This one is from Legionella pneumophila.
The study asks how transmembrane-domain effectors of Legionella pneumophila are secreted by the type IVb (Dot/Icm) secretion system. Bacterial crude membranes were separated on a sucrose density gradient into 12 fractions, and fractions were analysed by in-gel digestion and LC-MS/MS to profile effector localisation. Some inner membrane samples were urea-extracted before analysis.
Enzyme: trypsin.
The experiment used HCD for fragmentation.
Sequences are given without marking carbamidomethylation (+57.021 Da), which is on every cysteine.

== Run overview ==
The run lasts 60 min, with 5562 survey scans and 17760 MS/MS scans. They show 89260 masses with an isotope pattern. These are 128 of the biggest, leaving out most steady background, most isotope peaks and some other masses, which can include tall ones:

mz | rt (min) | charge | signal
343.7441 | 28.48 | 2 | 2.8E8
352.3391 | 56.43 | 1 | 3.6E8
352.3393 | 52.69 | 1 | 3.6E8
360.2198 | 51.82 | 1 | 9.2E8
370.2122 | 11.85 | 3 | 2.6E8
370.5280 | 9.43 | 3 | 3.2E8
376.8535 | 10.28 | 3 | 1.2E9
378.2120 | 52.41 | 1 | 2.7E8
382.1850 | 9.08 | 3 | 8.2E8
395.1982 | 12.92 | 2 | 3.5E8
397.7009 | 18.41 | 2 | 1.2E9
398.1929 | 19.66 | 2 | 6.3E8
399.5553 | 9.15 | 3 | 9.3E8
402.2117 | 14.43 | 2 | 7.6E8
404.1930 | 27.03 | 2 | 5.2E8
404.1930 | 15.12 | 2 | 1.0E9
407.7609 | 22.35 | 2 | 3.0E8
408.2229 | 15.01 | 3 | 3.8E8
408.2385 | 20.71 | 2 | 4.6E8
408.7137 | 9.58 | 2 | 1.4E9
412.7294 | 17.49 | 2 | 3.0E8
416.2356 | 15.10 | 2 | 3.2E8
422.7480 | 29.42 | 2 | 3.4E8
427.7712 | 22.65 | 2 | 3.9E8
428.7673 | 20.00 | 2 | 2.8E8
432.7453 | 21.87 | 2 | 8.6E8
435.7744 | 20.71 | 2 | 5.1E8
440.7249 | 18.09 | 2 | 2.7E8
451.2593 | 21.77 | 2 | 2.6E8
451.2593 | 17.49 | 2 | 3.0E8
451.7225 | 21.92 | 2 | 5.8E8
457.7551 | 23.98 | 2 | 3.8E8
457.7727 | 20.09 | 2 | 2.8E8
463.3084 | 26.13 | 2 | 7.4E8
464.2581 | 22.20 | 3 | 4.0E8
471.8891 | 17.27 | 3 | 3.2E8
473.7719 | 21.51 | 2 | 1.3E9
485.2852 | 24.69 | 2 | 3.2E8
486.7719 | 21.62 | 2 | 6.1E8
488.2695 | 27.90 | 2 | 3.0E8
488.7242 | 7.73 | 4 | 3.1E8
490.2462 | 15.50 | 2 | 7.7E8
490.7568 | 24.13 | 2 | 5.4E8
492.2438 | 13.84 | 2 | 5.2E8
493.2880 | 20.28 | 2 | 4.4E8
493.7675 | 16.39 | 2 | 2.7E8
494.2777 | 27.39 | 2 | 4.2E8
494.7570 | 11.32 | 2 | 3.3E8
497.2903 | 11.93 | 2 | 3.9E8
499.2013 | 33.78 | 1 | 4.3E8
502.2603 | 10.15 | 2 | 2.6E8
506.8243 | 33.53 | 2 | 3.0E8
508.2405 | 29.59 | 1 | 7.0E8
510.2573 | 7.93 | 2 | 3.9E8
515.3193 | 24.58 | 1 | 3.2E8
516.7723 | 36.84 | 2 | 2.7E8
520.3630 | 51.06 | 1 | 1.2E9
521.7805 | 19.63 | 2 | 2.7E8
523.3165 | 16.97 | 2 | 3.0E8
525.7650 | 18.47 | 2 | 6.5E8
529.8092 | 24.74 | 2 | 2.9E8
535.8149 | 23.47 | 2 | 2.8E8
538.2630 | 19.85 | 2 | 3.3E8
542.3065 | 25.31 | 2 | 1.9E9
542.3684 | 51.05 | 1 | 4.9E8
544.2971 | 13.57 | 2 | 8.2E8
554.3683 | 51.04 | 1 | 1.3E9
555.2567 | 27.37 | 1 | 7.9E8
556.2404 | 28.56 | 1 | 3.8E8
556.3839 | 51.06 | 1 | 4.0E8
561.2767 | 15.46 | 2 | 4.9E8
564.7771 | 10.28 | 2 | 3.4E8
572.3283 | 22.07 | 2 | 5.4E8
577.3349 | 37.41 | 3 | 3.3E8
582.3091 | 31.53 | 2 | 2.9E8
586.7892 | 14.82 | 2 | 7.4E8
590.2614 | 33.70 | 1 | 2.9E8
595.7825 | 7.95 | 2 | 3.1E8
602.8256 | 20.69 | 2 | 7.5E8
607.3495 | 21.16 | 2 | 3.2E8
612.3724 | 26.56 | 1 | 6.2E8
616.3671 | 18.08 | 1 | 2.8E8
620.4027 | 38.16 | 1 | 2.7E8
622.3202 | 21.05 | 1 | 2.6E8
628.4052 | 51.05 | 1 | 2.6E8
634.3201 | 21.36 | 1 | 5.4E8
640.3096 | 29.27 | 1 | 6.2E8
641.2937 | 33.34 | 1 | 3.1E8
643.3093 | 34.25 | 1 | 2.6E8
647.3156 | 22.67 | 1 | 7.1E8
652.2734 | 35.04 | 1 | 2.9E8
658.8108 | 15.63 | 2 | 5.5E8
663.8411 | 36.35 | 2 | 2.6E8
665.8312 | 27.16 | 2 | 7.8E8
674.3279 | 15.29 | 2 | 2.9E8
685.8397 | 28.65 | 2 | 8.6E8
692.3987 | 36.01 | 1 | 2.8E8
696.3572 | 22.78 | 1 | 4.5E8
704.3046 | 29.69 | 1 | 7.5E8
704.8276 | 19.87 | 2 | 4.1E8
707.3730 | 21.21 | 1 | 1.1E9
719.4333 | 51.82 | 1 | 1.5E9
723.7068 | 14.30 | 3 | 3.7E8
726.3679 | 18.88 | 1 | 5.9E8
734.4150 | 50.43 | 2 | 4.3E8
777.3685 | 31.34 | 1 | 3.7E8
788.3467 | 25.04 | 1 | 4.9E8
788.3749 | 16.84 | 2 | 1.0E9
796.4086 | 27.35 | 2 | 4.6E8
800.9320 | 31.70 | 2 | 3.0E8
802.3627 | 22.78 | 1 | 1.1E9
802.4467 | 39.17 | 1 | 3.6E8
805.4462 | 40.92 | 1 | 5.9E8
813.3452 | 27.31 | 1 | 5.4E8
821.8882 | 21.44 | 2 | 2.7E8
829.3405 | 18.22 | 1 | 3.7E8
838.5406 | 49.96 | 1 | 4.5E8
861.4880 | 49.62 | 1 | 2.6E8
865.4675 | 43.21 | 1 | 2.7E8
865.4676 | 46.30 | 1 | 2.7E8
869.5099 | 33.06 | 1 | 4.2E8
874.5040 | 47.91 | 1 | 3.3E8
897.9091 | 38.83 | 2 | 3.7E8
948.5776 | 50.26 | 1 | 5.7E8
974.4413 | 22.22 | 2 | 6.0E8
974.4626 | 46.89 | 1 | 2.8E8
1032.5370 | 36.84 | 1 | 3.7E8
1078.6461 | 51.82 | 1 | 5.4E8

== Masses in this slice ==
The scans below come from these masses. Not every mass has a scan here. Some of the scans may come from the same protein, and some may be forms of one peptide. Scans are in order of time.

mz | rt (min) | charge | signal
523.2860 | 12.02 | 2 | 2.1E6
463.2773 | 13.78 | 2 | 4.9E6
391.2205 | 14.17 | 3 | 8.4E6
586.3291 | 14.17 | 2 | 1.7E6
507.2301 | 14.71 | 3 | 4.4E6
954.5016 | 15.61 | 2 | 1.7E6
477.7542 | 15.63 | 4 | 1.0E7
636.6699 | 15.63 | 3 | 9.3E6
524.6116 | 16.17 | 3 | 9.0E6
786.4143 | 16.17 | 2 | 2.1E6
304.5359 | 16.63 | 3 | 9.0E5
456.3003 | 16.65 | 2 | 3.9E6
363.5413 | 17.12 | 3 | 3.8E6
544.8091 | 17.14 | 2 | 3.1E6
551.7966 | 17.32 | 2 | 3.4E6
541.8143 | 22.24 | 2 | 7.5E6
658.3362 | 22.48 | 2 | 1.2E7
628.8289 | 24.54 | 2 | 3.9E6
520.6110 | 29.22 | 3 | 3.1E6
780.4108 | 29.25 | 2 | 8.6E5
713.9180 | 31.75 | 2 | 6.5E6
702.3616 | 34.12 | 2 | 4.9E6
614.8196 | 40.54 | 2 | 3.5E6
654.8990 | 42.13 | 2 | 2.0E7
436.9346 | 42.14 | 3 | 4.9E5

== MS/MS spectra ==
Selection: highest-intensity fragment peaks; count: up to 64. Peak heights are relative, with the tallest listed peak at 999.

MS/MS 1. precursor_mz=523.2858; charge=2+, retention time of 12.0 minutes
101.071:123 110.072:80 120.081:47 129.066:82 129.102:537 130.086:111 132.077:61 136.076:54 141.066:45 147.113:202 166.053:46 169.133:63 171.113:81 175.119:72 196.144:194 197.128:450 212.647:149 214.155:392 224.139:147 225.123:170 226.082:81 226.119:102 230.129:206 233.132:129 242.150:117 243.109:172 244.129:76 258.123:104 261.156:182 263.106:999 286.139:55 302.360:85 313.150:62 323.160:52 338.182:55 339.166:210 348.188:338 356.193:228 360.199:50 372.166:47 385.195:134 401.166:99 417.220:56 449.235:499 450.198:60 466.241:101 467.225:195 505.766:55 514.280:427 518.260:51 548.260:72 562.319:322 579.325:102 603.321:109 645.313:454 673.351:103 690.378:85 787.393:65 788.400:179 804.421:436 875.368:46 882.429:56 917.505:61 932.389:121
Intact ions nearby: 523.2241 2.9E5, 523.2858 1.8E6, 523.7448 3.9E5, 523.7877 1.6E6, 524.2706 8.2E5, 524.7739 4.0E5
Ion assignments:
m/z 147.113: y1
m/z 261.156: y2
m/z 348.188: y3
m/z 449.235: y4
m/z 225.123: y4++
m/z 562.319: y5
m/z 690.378: y6
m/z 804.421: y7
m/z 917.505: y8
m/z 242.150: b2
m/z 356.193: b3
m/z 129.102: y1-H2O
m/z 130.086: y1-NH3
m/z 244.129: y2-NH3
m/z 673.351: y6-NH3
m/z 787.393: y7-NH3
m/z 224.139: b2-H2O
m/z 338.182: b3-H2O
m/z 339.166: b3-NH3
m/z 466.241: b4-H2O
m/z 467.225: b4-NH3
m/z 579.325: b5-H2O
m/z 882.429: b8-NH3
m/z 101.071: a1
m/z 214.155: a2
m/z 514.280: precursor-H2O++
m/z 243.109: int NQ
Best hit: QLNQLTSNK
Confidence: very strong, 99%
From: LysM peptidoglycan-binding domain-containing protein (JBJ86_02200, A0AAN5PEJ2)

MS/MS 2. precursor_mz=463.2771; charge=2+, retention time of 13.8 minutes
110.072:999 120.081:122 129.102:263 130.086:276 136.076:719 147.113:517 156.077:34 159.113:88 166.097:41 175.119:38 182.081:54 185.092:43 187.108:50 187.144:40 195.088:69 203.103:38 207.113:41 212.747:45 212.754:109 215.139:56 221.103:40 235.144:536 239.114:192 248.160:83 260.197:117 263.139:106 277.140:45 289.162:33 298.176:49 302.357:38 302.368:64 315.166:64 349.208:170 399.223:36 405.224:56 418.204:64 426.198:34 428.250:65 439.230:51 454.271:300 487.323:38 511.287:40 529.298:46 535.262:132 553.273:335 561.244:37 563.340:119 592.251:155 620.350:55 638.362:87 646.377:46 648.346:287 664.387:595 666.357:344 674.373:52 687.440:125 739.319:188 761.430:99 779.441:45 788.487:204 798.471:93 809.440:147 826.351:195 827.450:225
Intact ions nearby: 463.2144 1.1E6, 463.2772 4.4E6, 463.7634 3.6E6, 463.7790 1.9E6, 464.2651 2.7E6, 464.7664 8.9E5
Ion assignments:
m/z 147.113: y1
m/z 260.197: y2
m/z 487.323: y4
m/z 687.440: y6
m/z 788.487: y7
m/z 239.114: b2
m/z 439.230: b4
m/z 553.273: b5
m/z 277.140: b5++
m/z 666.357: b6
m/z 779.441: b7
m/z 129.102: y1-H2O
m/z 130.086: y1-NH3
m/z 221.103: b2-H2O
m/z 535.262: b5-H2O
m/z 648.346: b6-H2O
m/z 761.430: b7-H2O
m/z 638.362: a6
m/z 454.271: precursor-H2O++
m/z 185.092: int TT-H2O
m/z 203.103: int TT
m/z 315.166: int TVN
m/z 428.250: int TVNL
m/z 110.072: imm(H)
Best hit: HTTVNLIK
Confidence: very strong, 99%
From: LysM peptidoglycan-binding domain-containing protein (JBJ86_02200, A0AAN5PEJ2)

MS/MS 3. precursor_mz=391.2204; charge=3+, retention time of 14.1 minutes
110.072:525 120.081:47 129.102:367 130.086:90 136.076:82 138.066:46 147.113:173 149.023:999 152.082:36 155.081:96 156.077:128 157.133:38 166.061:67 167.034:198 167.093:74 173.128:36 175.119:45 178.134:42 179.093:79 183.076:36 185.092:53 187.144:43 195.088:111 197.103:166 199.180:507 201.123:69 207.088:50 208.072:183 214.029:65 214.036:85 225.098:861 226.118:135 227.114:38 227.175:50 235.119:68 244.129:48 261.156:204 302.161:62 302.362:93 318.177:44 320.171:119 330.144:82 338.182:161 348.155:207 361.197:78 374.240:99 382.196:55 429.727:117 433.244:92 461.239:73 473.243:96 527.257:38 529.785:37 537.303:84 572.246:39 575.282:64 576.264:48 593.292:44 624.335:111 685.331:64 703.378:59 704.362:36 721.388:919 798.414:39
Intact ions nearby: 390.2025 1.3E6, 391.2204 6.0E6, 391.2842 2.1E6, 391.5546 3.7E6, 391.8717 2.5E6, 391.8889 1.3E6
Ion assignments:
m/z 147.113: y1
m/z 261.156: y2
m/z 374.240: y3
m/z 537.303: y4
m/z 624.335: y5
m/z 721.388: y6
m/z 361.197: y6++
m/z 429.727: y7++
m/z 473.243: y8++
m/z 529.785: y9++
m/z 227.175: b2
m/z 318.177: b6++
m/z 798.414: b7
m/z 129.102: y1-H2O
m/z 130.086: y1-NH3
m/z 244.129: y2-NH3
m/z 703.378: y6-H2O
m/z 704.362: y6-NH3
m/z 199.180: a2
m/z 320.171: int ISH-H2O
m/z 330.144: int PSY-H2O
m/z 338.182: int ISH
m/z 348.155: int PSY
m/z 461.239: int PSYI
m/z 575.282: int PSYIN
m/z 110.072: imm(H)
m/z 136.076: imm(Y)
Best hit: LISHPSYINK
Confidence: very strong, 99%
From: LysM peptidoglycan-binding domain-containing protein (JBJ86_02200, A0AAN5PEJ2)

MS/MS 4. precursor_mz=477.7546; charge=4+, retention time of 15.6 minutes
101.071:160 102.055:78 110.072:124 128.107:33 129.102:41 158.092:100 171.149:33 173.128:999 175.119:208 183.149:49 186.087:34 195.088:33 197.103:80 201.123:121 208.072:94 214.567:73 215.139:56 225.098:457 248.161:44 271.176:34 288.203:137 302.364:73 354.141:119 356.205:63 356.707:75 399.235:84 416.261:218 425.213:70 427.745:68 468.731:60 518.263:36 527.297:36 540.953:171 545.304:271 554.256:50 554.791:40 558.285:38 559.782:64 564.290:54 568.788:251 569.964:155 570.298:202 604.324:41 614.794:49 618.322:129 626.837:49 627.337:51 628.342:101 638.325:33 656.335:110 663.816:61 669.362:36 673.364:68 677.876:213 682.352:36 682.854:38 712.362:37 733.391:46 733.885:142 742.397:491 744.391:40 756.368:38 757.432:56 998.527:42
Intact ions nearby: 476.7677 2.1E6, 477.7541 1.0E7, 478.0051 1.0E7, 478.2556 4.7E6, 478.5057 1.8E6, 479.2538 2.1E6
Ion assignments:
m/z 175.119: y1
m/z 288.203: y2
m/z 416.261: y3
m/z 545.304: y4
m/z 673.364: y5
m/z 998.527: y8
m/z 628.342: y10++
m/z 677.876: y11++
m/z 742.397: y12++
m/z 540.953: y13+++
m/z 569.964: y14+++
m/z 201.123: b2
m/z 425.213: b4
m/z 554.256: b5
m/z 568.788: b10++
m/z 618.322: b11++
m/z 682.352: b12++
m/z 158.092: y1-NH3
m/z 271.176: y2-NH3
m/z 399.235: y3-NH3
m/z 527.297: y4-H2O
m/z 656.335: y5-NH3
m/z 669.362: y11-NH3++
m/z 733.391: y12-H2O++
m/z 733.885: y12-NH3++
m/z 559.782: b10-H2O++
m/z 173.128: a2
m/z 197.103: int SH-CO
m/z 225.098: int SH
m/z 354.141: int SHE
m/z 101.071: imm(Q)
m/z 102.055: imm(E)
m/z 110.072: imm(H)
m/z 570.298: y14+++ isotope
m/z 682.854: b12++ isotope
Best hit: SLSHEVTRPEVQEQIR
Confidence: very strong, 99%
From: LysM peptidoglycan-binding domain-containing protein (JBJ86_02200, A0AAN5PEJ2)

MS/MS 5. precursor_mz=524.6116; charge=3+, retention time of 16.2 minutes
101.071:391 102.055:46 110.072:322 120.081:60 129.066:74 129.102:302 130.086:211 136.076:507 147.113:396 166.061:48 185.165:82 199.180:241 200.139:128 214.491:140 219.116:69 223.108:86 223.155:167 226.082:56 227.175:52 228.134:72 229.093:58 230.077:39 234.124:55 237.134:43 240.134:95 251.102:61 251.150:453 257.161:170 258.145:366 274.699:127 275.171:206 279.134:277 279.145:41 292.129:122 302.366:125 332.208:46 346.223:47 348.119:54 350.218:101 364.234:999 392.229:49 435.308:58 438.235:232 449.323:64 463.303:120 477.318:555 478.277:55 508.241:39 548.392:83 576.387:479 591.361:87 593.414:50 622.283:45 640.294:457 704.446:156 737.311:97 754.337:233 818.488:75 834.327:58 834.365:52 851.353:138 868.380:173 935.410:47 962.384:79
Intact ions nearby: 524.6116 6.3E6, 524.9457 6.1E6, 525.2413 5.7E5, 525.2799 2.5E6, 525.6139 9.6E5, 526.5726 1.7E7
Ion assignments:
m/z 147.113: y1
m/z 275.171: y2
m/z 438.235: y3
m/z 640.294: y5
m/z 754.337: y6
m/z 868.380: y7
m/z 227.175: b2
m/z 364.234: b3
m/z 477.318: b4
m/z 576.387: b5
m/z 704.446: b6
m/z 818.488: b7
m/z 129.102: y1-H2O
m/z 130.086: y1-NH3
m/z 257.161: y2-H2O
m/z 258.145: y2-NH3
m/z 508.241: y4-NH3
m/z 622.283: y5-H2O
m/z 737.311: y6-NH3
m/z 851.353: y7-NH3
m/z 346.223: b3-H2O
m/z 199.180: a2
m/z 449.323: a4
m/z 548.392: a5
m/z 200.139: int VQ-CO
m/z 223.108: int SY-CO
m/z 223.155: int IH-CO
m/z 228.134: int VQ
m/z 229.093: int NN
m/z 230.077: int ND
m/z 251.102: int SY
m/z 251.150: int IH
m/z 292.129: int YQ
m/z 350.218: int HIV
m/z 463.303: int IHIV
m/z 478.277: int HIVQ
m/z 101.071: imm(Q)
m/z 110.072: imm(H)
m/z 136.076: imm(Y)
Best hit: IIHIVQNNDSYQK
Confidence: very strong, 99%
From: LysM peptidoglycan-binding domain-containing protein (JBJ86_02200, A0AAN5PEJ2)

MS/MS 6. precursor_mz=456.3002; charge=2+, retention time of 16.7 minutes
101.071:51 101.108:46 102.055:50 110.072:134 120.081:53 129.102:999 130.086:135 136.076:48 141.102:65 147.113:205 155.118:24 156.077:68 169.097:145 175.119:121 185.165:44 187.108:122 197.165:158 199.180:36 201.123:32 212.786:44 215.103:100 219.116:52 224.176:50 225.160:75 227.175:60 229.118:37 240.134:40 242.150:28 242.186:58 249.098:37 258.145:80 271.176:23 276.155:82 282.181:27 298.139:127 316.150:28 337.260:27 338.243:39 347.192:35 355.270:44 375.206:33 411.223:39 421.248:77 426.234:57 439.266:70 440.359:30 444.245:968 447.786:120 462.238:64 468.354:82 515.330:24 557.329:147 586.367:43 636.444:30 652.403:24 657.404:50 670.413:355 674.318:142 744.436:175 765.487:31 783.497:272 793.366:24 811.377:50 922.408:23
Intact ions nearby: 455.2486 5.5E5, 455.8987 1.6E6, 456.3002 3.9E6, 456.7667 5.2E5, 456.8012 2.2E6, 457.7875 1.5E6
Ion assignments:
m/z 147.113: y1
m/z 276.155: y2
m/z 347.192: y3
m/z 444.245: y4
m/z 557.329: y5
m/z 670.413: y6
m/z 783.497: y7
m/z 242.186: b2
m/z 355.270: b3
m/z 468.354: b4
m/z 636.444: b6
m/z 765.487: b7
m/z 129.102: y1-H2O
m/z 130.086: y1-NH3
m/z 258.145: y2-H2O
m/z 426.234: y4-H2O
m/z 652.403: y6-H2O
m/z 224.176: b2-H2O
m/z 225.160: b2-NH3
m/z 337.260: b3-H2O
m/z 338.243: b3-NH3
m/z 101.108: a1
m/z 440.359: a4
m/z 447.786: precursor-NH3++
m/z 141.102: int PA-CO
m/z 169.097: int PA
m/z 199.180: int LL-CO
m/z 227.175: int LL
m/z 282.181: int IPA
m/z 298.139: int PAE
m/z 411.223: int IPAE
m/z 102.055: imm(E)
Best hit: KLLIPAEK
Confidence: very strong, 99%
From: LysM peptidoglycan-binding domain-containing protein (JBJ86_02200, A0AAN5PEJ2)

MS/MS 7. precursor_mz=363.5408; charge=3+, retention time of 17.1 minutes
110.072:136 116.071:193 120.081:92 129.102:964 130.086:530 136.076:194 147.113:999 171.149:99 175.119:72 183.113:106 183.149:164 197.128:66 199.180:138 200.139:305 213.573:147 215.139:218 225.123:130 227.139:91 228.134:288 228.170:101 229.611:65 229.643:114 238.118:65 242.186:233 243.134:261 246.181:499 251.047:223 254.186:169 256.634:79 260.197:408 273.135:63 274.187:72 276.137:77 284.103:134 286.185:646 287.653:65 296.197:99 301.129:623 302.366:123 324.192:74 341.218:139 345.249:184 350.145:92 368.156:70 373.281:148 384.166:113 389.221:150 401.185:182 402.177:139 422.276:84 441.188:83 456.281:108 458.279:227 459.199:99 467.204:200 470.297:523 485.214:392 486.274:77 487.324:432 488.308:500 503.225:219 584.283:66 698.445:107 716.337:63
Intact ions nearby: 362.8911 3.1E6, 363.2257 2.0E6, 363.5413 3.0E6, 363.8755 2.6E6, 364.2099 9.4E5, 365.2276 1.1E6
Relative to scan 2, this peptide measures about 163.06 Da heavier. Recurring here: that scan's y1, y2 and y4. Moved by the same mass: scan 2's b2 to 402.177 (b3 here), b5 to 716.337 (b6 here).
Ion assignments:
m/z 147.113: y1
m/z 260.197: y2
m/z 373.281: y3
m/z 487.324: y4
m/z 301.129: b2
m/z 402.177: b3
m/z 503.225: b4
m/z 716.337: b6
m/z 129.102: y1-H2O
m/z 130.086: y1-NH3
m/z 242.186: y2-H2O
m/z 470.297: y4-NH3
m/z 384.166: b3-H2O
m/z 485.214: b4-H2O
m/z 584.283: b5-H2O
m/z 273.135: a2
m/z 341.218: int NLI
m/z 110.072: imm(H)
m/z 136.076: imm(Y)
Best hit: YHTTVNLIK
Confidence: very strong, 99%
From: LysM peptidoglycan-binding domain-containing protein (JBJ86_02200, A0AAN5PEJ2)

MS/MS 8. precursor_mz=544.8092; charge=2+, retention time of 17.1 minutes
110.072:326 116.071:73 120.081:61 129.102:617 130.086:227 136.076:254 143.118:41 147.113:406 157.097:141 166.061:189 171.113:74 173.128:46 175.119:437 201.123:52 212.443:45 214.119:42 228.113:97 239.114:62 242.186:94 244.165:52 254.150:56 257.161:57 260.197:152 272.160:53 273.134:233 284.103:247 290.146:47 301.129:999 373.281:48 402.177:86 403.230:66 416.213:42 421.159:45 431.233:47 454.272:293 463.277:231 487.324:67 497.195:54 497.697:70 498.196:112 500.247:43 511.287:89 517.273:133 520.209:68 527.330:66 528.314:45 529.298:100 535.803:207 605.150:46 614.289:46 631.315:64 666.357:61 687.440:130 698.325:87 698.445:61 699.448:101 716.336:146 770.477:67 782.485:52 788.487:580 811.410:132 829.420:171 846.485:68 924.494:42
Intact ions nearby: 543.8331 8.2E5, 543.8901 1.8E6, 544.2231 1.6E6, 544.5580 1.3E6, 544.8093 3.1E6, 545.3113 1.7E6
Same neutral mass as scan 7, in a different charge state and at about the same time. Recurring here: that scan's b2, b3, b6, y1, y2, y3 and y4.
Ion assignments:
m/z 147.113: y1
m/z 260.197: y2
m/z 373.281: y3
m/z 487.324: y4
m/z 244.165: y4++
m/z 687.440: y6
m/z 788.487: y7
m/z 463.277: y8++
m/z 301.129: b2
m/z 402.177: b3
m/z 716.336: b6
m/z 829.420: b7
m/z 129.102: y1-H2O
m/z 130.086: y1-NH3
m/z 242.186: y2-H2O
m/z 770.477: y7-H2O
m/z 454.272: y8-H2O++
m/z 698.325: b6-H2O
m/z 811.410: b7-H2O
m/z 924.494: b8-H2O
m/z 273.134: a2
m/z 535.803: precursor-H2O++
m/z 173.128: int TV-CO
m/z 201.123: int TV
m/z 214.119: int VN
m/z 239.114: int HT
m/z 416.213: int TTVN
m/z 110.072: imm(H)
m/z 136.076: imm(Y)
Best hit: YHTTVNLIK
Confidence: very strong, 99%
From: LysM peptidoglycan-binding domain-containing protein (JBJ86_02200, A0AAN5PEJ2)

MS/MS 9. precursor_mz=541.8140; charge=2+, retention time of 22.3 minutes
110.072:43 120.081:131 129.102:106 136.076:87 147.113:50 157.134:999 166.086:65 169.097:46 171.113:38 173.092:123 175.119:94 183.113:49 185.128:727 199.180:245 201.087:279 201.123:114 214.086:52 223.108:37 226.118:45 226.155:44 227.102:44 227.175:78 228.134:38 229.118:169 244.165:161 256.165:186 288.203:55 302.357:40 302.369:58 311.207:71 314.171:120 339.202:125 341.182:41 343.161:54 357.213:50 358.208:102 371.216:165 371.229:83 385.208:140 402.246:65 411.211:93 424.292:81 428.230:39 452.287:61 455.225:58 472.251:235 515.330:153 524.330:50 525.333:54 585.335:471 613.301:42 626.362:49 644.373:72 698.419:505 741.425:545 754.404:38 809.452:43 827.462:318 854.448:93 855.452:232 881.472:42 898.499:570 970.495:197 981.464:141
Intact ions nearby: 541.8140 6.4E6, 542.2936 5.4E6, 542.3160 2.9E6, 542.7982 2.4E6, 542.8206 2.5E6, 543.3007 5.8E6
Ion assignments:
m/z 147.113: y1
m/z 244.165: y2
m/z 358.208: y3
m/z 472.251: y4
m/z 585.335: y5
m/z 698.419: y6
m/z 827.462: y7
m/z 898.499: y8
m/z 185.128: b2
m/z 256.165: b3
m/z 385.208: b4
m/z 129.102: y1-H2O
m/z 226.155: y2-H2O
m/z 341.182: y3-NH3
m/z 455.225: y4-NH3
m/z 809.452: y7-H2O
m/z 881.472: y8-NH3
m/z 157.134: a2
m/z 357.213: a4
m/z 173.092: int AE-CO
m/z 199.180: int II-CO
m/z 201.087: int AE
m/z 227.175: int II
m/z 228.134: int IN
m/z 314.171: int LAE
Best hit: ALAEIINNPK
Confidence: very strong, 99%
From: LysM peptidoglycan-binding domain-containing protein (JBJ86_02200, A0AAN5PEJ2)

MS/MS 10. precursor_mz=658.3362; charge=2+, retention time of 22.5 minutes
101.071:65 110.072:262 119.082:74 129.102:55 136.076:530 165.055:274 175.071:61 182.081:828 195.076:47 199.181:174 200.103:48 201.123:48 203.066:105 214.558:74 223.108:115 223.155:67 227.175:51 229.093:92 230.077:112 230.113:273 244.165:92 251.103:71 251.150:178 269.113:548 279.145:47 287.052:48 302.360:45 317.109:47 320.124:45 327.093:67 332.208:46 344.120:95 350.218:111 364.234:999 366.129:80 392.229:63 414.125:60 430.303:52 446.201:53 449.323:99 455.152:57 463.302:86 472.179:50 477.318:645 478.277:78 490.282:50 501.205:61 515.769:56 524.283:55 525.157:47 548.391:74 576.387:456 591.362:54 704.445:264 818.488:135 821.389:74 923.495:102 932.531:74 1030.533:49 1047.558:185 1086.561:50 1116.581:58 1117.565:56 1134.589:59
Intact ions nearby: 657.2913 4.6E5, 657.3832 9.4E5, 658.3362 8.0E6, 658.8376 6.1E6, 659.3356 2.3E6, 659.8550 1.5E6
Relative to scan 5, this peptide measures about 256.16 Da lighter. Shared peaks include that scan's b2, b3, b4, b5, b6 and b7. Moved by the same mass: scan 5's y3 to 182.081 (y1 here).
Ion assignments:
m/z 182.081: y1
m/z 269.113: y2
m/z 227.175: b2
m/z 364.234: b3
m/z 477.318: b4
m/z 576.387: b5
m/z 704.445: b6
m/z 818.488: b7
m/z 932.531: b8
m/z 1047.558: b9
m/z 524.283: b9++
m/z 1134.589: b10
m/z 251.103: y2-H2O
m/z 366.129: y3-H2O
m/z 1030.533: b9-NH3
m/z 515.769: b9-NH3++
m/z 1116.581: b10-H2O
m/z 1117.565: b10-NH3
m/z 199.181: a2
m/z 449.323: a4
m/z 548.391: a5
m/z 175.071: int DS-CO
m/z 203.066: int DS
m/z 223.155: int IH-CO
m/z 229.093: int NN
m/z 230.077: int ND
m/z 251.150: int IH
m/z 317.109: int NDS
m/z 344.120: int NND
m/z 350.218: int HIV
m/z 463.302: int IHIV
m/z 472.179: int QNND
m/z 478.277: int HIVQ
m/z 101.071: imm(Q)
m/z 110.072: imm(H)
m/z 136.076: imm(Y)
Best hit: IIHIVQNNDSY
Confidence: very strong, 99%
From: LysM peptidoglycan-binding domain-containing protein (JBJ86_02200, A0AAN5PEJ2)

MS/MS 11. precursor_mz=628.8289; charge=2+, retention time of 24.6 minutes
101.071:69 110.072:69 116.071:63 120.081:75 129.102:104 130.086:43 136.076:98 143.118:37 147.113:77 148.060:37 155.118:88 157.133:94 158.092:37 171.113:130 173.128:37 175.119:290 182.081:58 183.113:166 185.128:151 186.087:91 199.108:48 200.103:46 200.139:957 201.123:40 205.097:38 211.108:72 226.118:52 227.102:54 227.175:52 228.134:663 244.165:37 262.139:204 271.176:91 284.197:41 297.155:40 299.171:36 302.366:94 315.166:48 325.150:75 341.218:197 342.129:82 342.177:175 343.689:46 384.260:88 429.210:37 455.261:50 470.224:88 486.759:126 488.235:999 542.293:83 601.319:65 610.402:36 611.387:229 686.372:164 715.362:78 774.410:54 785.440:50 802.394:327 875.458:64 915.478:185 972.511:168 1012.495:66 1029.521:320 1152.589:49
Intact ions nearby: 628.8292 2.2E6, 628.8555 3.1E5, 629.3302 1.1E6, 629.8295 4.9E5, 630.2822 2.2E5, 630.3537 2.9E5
Ion assignments:
m/z 147.113: y1
m/z 262.139: y2
m/z 488.235: y4
m/z 601.319: y5
m/z 715.362: y6
m/z 802.394: y7
m/z 915.478: y8
m/z 1029.521: y9
m/z 228.134: b2
m/z 342.177: b3
m/z 455.261: b4
m/z 542.293: b5
m/z 129.102: y1-H2O
m/z 130.086: y1-NH3
m/z 470.224: y4-H2O
m/z 1012.495: y9-NH3
m/z 211.108: b2-NH3
m/z 325.150: b3-NH3
m/z 200.139: a2
m/z 173.128: int LS-CO
m/z 183.113: int LS-H2O
m/z 199.108: int PE-CO
m/z 201.123: int LS
m/z 227.102: int PE
m/z 297.155: int NLS-H2O
m/z 315.166: int NLS
m/z 341.218: int LNL
m/z 342.129: int PED
m/z 429.210: int NLSN
Best hit: NLNLSNIPEDK
Confidence: very strong, 99%
From: LysM peptidoglycan-binding domain-containing protein (JBJ86_02200, A0AAN5PEJ2)

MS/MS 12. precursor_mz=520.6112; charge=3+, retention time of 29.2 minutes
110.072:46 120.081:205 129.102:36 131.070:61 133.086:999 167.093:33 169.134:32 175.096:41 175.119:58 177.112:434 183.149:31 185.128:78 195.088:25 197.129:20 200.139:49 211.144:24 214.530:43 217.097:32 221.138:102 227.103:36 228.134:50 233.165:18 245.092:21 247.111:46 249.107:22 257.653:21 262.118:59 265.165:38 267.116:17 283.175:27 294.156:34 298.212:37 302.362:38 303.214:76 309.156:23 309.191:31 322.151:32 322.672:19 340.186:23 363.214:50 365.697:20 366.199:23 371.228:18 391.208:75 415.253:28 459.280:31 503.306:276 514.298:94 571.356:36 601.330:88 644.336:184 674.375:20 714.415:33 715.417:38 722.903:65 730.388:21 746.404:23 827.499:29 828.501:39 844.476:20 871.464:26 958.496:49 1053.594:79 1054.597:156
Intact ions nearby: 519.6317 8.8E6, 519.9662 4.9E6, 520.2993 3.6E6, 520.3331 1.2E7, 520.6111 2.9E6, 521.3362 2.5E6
Ion assignments:
m/z 175.119: y1
m/z 303.214: y2
m/z 644.336: y5
m/z 322.672: y5++
m/z 871.464: y7
m/z 958.496: y8
m/z 262.118: b2
m/z 245.092: b2-NH3
m/z 120.081: imm(F)
Best hit: FNLNLSNIPEDKR
Confidence: very strong, 99%
From: LysM peptidoglycan-binding domain-containing protein (JBJ86_02200, A0AAN5PEJ2)

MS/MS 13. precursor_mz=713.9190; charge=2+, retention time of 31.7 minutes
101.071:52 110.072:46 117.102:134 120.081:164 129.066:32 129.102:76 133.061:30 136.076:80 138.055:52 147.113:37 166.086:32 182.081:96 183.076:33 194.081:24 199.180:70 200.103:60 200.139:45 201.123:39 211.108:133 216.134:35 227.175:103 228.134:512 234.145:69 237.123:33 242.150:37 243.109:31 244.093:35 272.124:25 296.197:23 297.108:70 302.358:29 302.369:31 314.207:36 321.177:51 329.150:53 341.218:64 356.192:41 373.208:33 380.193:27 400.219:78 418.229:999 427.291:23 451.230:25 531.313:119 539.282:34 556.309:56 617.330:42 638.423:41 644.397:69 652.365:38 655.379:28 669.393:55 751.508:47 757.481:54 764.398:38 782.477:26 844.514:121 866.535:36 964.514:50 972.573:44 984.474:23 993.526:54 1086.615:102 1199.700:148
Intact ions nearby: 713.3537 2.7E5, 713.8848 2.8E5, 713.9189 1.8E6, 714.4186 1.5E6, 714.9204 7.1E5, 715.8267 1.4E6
Ion assignments:
m/z 147.113: y1
m/z 234.145: y2
m/z 321.177: y3
m/z 418.229: y4
m/z 531.313: y5
m/z 644.397: y6
m/z 757.481: y7
m/z 844.514: y8
m/z 972.573: y9
m/z 1086.615: y10
m/z 1199.700: y11
m/z 228.134: b2
m/z 341.218: b3
m/z 129.102: y1-H2O
m/z 216.134: y2-H2O
m/z 400.219: y4-H2O
m/z 655.379: y12-H2O++
m/z 211.108: b2-NH3
m/z 200.139: a2
m/z 199.180: int LL-CO
m/z 201.123: int SL
m/z 227.175: int LL
m/z 242.150: int QL
m/z 243.109: int NQ
m/z 272.124: int PSS
m/z 296.197: int SLL-H2O
m/z 314.207: int SLL
m/z 356.192: int QLN
m/z 427.291: int SLLI
m/z 101.071: imm(Q)
Best hit: VQLNQSLLIPSSK
Confidence: very strong, 99%
From: LysM peptidoglycan-binding domain-containing protein (JBJ86_02200, A0AAN5PEJ2)

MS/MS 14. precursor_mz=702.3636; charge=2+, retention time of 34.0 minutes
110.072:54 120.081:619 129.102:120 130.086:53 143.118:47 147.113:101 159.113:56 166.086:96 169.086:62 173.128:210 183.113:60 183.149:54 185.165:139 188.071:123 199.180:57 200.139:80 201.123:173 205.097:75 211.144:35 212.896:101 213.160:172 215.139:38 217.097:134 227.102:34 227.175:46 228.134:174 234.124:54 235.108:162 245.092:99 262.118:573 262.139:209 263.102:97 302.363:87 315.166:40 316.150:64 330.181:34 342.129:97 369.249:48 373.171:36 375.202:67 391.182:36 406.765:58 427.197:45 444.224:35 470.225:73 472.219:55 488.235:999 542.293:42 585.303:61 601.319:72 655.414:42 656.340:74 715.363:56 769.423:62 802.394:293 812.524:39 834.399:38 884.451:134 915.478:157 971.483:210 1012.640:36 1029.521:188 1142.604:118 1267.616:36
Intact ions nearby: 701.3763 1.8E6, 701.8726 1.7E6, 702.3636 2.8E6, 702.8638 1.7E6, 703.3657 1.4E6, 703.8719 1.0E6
Against scan 11, this peptide measures about 147.07 Da heavier. The peaks in common include that scan's y1, y2, y4, y5, y6, y7, y8 and y9. Moved by the same mass: scan 11's b2 to 375.202 (b3 here).
Ion assignments:
m/z 147.113: y1
m/z 262.139: y2
m/z 391.182: y3
m/z 488.235: y4
m/z 601.319: y5
m/z 715.363: y6
m/z 802.394: y7
m/z 915.478: y8
m/z 1029.521: y9
m/z 262.118: b2
m/z 375.202: b3
m/z 129.102: y1-H2O
m/z 130.086: y1-NH3
m/z 373.171: y3-H2O
m/z 470.225: y4-H2O
m/z 245.092: b2-NH3
m/z 472.219: b4-NH3
m/z 585.303: b5-NH3
m/z 234.124: a2
m/z 173.128: int LS-CO
m/z 183.113: int LS-H2O
m/z 183.149: int IP-CO
m/z 200.139: int NL-CO
m/z 201.123: int LS
m/z 211.144: int IP
m/z 227.102: int PE
m/z 228.134: int NL
m/z 315.166: int NLS
m/z 342.129: int PED
m/z 120.081: imm(F)
Best hit: FNLNLSNIPEDK
Confidence: very strong, 99%
From: LysM peptidoglycan-binding domain-containing protein (JBJ86_02200, A0AAN5PEJ2)

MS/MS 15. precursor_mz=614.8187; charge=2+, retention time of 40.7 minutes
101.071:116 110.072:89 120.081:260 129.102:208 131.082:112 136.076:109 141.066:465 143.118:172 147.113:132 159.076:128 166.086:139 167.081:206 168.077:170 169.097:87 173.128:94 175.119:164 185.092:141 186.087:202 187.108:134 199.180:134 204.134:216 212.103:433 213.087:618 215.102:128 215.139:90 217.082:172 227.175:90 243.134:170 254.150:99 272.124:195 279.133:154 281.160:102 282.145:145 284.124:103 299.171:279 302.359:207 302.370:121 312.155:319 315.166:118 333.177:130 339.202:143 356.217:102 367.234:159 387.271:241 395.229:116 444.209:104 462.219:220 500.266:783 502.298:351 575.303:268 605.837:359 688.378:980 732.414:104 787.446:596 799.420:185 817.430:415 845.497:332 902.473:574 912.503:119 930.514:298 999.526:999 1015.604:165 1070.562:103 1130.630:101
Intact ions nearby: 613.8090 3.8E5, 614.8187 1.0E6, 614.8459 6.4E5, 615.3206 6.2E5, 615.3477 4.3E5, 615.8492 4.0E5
Ion assignments:
m/z 175.119: y1
m/z 387.271: y3
m/z 502.298: y4
m/z 688.378: y5
m/z 787.446: y6
m/z 902.473: y7
m/z 999.526: y8
m/z 500.266: y8++
m/z 1070.562: y9
m/z 159.076: b2
m/z 141.066: b2-H2O
m/z 212.103: b3-H2O
m/z 131.082: a2
m/z 284.124: int APD
m/z 312.155: int PDV
Best hit: GTAPDVWDVLR
Confidence: very strong, 99%
From: LysM peptidoglycan-binding domain-containing protein (JBJ86_02200, A0AAN5PEJ2)

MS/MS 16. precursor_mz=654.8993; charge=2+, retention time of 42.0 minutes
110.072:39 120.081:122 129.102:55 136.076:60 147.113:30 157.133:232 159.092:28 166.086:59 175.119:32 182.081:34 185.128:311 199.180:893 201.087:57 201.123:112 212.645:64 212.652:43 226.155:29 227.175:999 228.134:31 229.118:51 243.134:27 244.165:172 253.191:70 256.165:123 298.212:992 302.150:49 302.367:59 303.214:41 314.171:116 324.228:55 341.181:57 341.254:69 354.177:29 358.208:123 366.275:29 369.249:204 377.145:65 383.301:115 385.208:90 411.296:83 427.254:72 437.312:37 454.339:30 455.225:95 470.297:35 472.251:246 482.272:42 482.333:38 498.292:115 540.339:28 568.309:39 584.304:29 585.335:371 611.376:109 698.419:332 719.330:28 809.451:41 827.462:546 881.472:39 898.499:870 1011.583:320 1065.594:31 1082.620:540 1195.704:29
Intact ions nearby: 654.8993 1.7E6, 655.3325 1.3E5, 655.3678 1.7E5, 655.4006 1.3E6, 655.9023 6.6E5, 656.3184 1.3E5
Compared with scan 9, this peptide measures about 226.17 Da heavier. The peaks in common include scan 9's y1, y2, y3, y4, y5, y6, y7 and y8. Shifted by that mass: scan 9's b2 to 411.296 (b4 here), b3 to 482.333 (b5 here), b4 to 611.376 (b6 here).
Ion assignments:
m/z 147.113: y1
m/z 244.165: y2
m/z 358.208: y3
m/z 472.251: y4
m/z 585.335: y5
m/z 698.419: y6
m/z 827.462: y7
m/z 898.499: y8
m/z 1011.583: y9
m/z 1082.620: y10
m/z 1195.704: y11
m/z 227.175: b2
m/z 298.212: b3
m/z 411.296: b4
m/z 482.333: b5
m/z 611.376: b6
m/z 129.102: y1-H2O
m/z 226.155: y2-H2O
m/z 341.181: y3-NH3
m/z 455.225: y4-NH3
m/z 568.309: y5-NH3
m/z 809.451: y7-H2O
m/z 881.472: y8-NH3
m/z 1065.594: y10-NH3
m/z 199.180: a2
m/z 383.301: a4
m/z 454.339: a5
m/z 157.133: int LA-CO
m/z 185.128: int LA
m/z 201.087: int AE
m/z 228.134: int IN
m/z 243.134: int EI
m/z 256.165: int ALA
m/z 314.171: int LAE
m/z 369.249: int LALA
m/z 385.208: int ALAE
m/z 427.254: int LAEI
Best hit: LLALAEIINNPK
Confidence: very strong, 99%
From: LysM peptidoglycan-binding domain-containing protein (JBJ86_02200, A0AAN5PEJ2)

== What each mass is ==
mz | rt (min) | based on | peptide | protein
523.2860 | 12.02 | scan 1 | QLNQLTSNK | LysM peptidoglycan-binding domain-containing protein (A0AAN5PEJ2)
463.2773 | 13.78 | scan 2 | HTTVNLIK | LysM peptidoglycan-binding domain-containing protein (A0AAN5PEJ2)
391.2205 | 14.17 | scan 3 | LISHPSYINK | LysM peptidoglycan-binding domain-containing protein (A0AAN5PEJ2)
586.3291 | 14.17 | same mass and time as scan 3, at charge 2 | LISHPSYINK | LysM peptidoglycan-binding domain-containing protein (A0AAN5PEJ2)
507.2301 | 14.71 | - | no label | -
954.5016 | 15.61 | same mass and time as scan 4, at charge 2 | SLSHEVTRPEVQEQIR | LysM peptidoglycan-binding domain-containing protein (A0AAN5PEJ2)
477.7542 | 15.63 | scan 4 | SLSHEVTRPEVQEQIR | LysM peptidoglycan-binding domain-containing protein (A0AAN5PEJ2)
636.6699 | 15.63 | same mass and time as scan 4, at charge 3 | SLSHEVTRPEVQEQIR | LysM peptidoglycan-binding domain-containing protein (A0AAN5PEJ2)
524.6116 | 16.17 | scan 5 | IIHIVQNNDSYQK | LysM peptidoglycan-binding domain-containing protein (A0AAN5PEJ2)
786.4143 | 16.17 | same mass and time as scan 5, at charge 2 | IIHIVQNNDSYQK | LysM peptidoglycan-binding domain-containing protein (A0AAN5PEJ2)
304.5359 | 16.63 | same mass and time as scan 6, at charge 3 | KLLIPAEK | LysM peptidoglycan-binding domain-containing protein (A0AAN5PEJ2)
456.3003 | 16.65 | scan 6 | KLLIPAEK | LysM peptidoglycan-binding domain-containing protein (A0AAN5PEJ2)
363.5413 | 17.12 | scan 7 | YHTTVNLIK | LysM peptidoglycan-binding domain-containing protein (A0AAN5PEJ2)
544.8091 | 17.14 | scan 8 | YHTTVNLIK | LysM peptidoglycan-binding domain-containing protein (A0AAN5PEJ2)
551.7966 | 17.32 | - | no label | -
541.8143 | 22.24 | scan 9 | ALAEIINNPK | LysM peptidoglycan-binding domain-containing protein (A0AAN5PEJ2)
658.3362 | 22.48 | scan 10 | IIHIVQNNDSY | LysM peptidoglycan-binding domain-containing protein (A0AAN5PEJ2)
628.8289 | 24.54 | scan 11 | NLNLSNIPEDK | LysM peptidoglycan-binding domain-containing protein (A0AAN5PEJ2)
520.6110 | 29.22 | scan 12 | FNLNLSNIPEDKR | LysM peptidoglycan-binding domain-containing protein (A0AAN5PEJ2)
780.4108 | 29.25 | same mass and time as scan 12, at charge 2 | FNLNLSNIPEDKR | LysM peptidoglycan-binding domain-containing protein (A0AAN5PEJ2)
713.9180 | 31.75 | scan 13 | VQLNQSLLIPSSK | LysM peptidoglycan-binding domain-containing protein (A0AAN5PEJ2)
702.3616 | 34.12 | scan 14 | FNLNLSNIPEDK | LysM peptidoglycan-binding domain-containing protein (A0AAN5PEJ2)
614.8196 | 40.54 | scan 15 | GTAPDVWDVLR | LysM peptidoglycan-binding domain-containing protein (A0AAN5PEJ2)
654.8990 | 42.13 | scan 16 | LLALAEIINNPK | LysM peptidoglycan-binding domain-containing protein (A0AAN5PEJ2)
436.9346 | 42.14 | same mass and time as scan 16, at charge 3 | LLALAEIINNPK | LysM peptidoglycan-binding domain-containing protein (A0AAN5PEJ2)

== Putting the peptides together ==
- Scans 1, 2, 3, 4, 5, 6, 7, 8, 9, 10, 11, 12, 13, 14, 15 and 16: 15 peptides of LysM peptidoglycan-binding domain-containing protein (JBJ86_02200, A0AAN5PEJ2). These scans cover residues 28-38, 42-57, 59-68, 209-220, 279-286, 290-302, 323-353 and 381-393 of its 479 residues.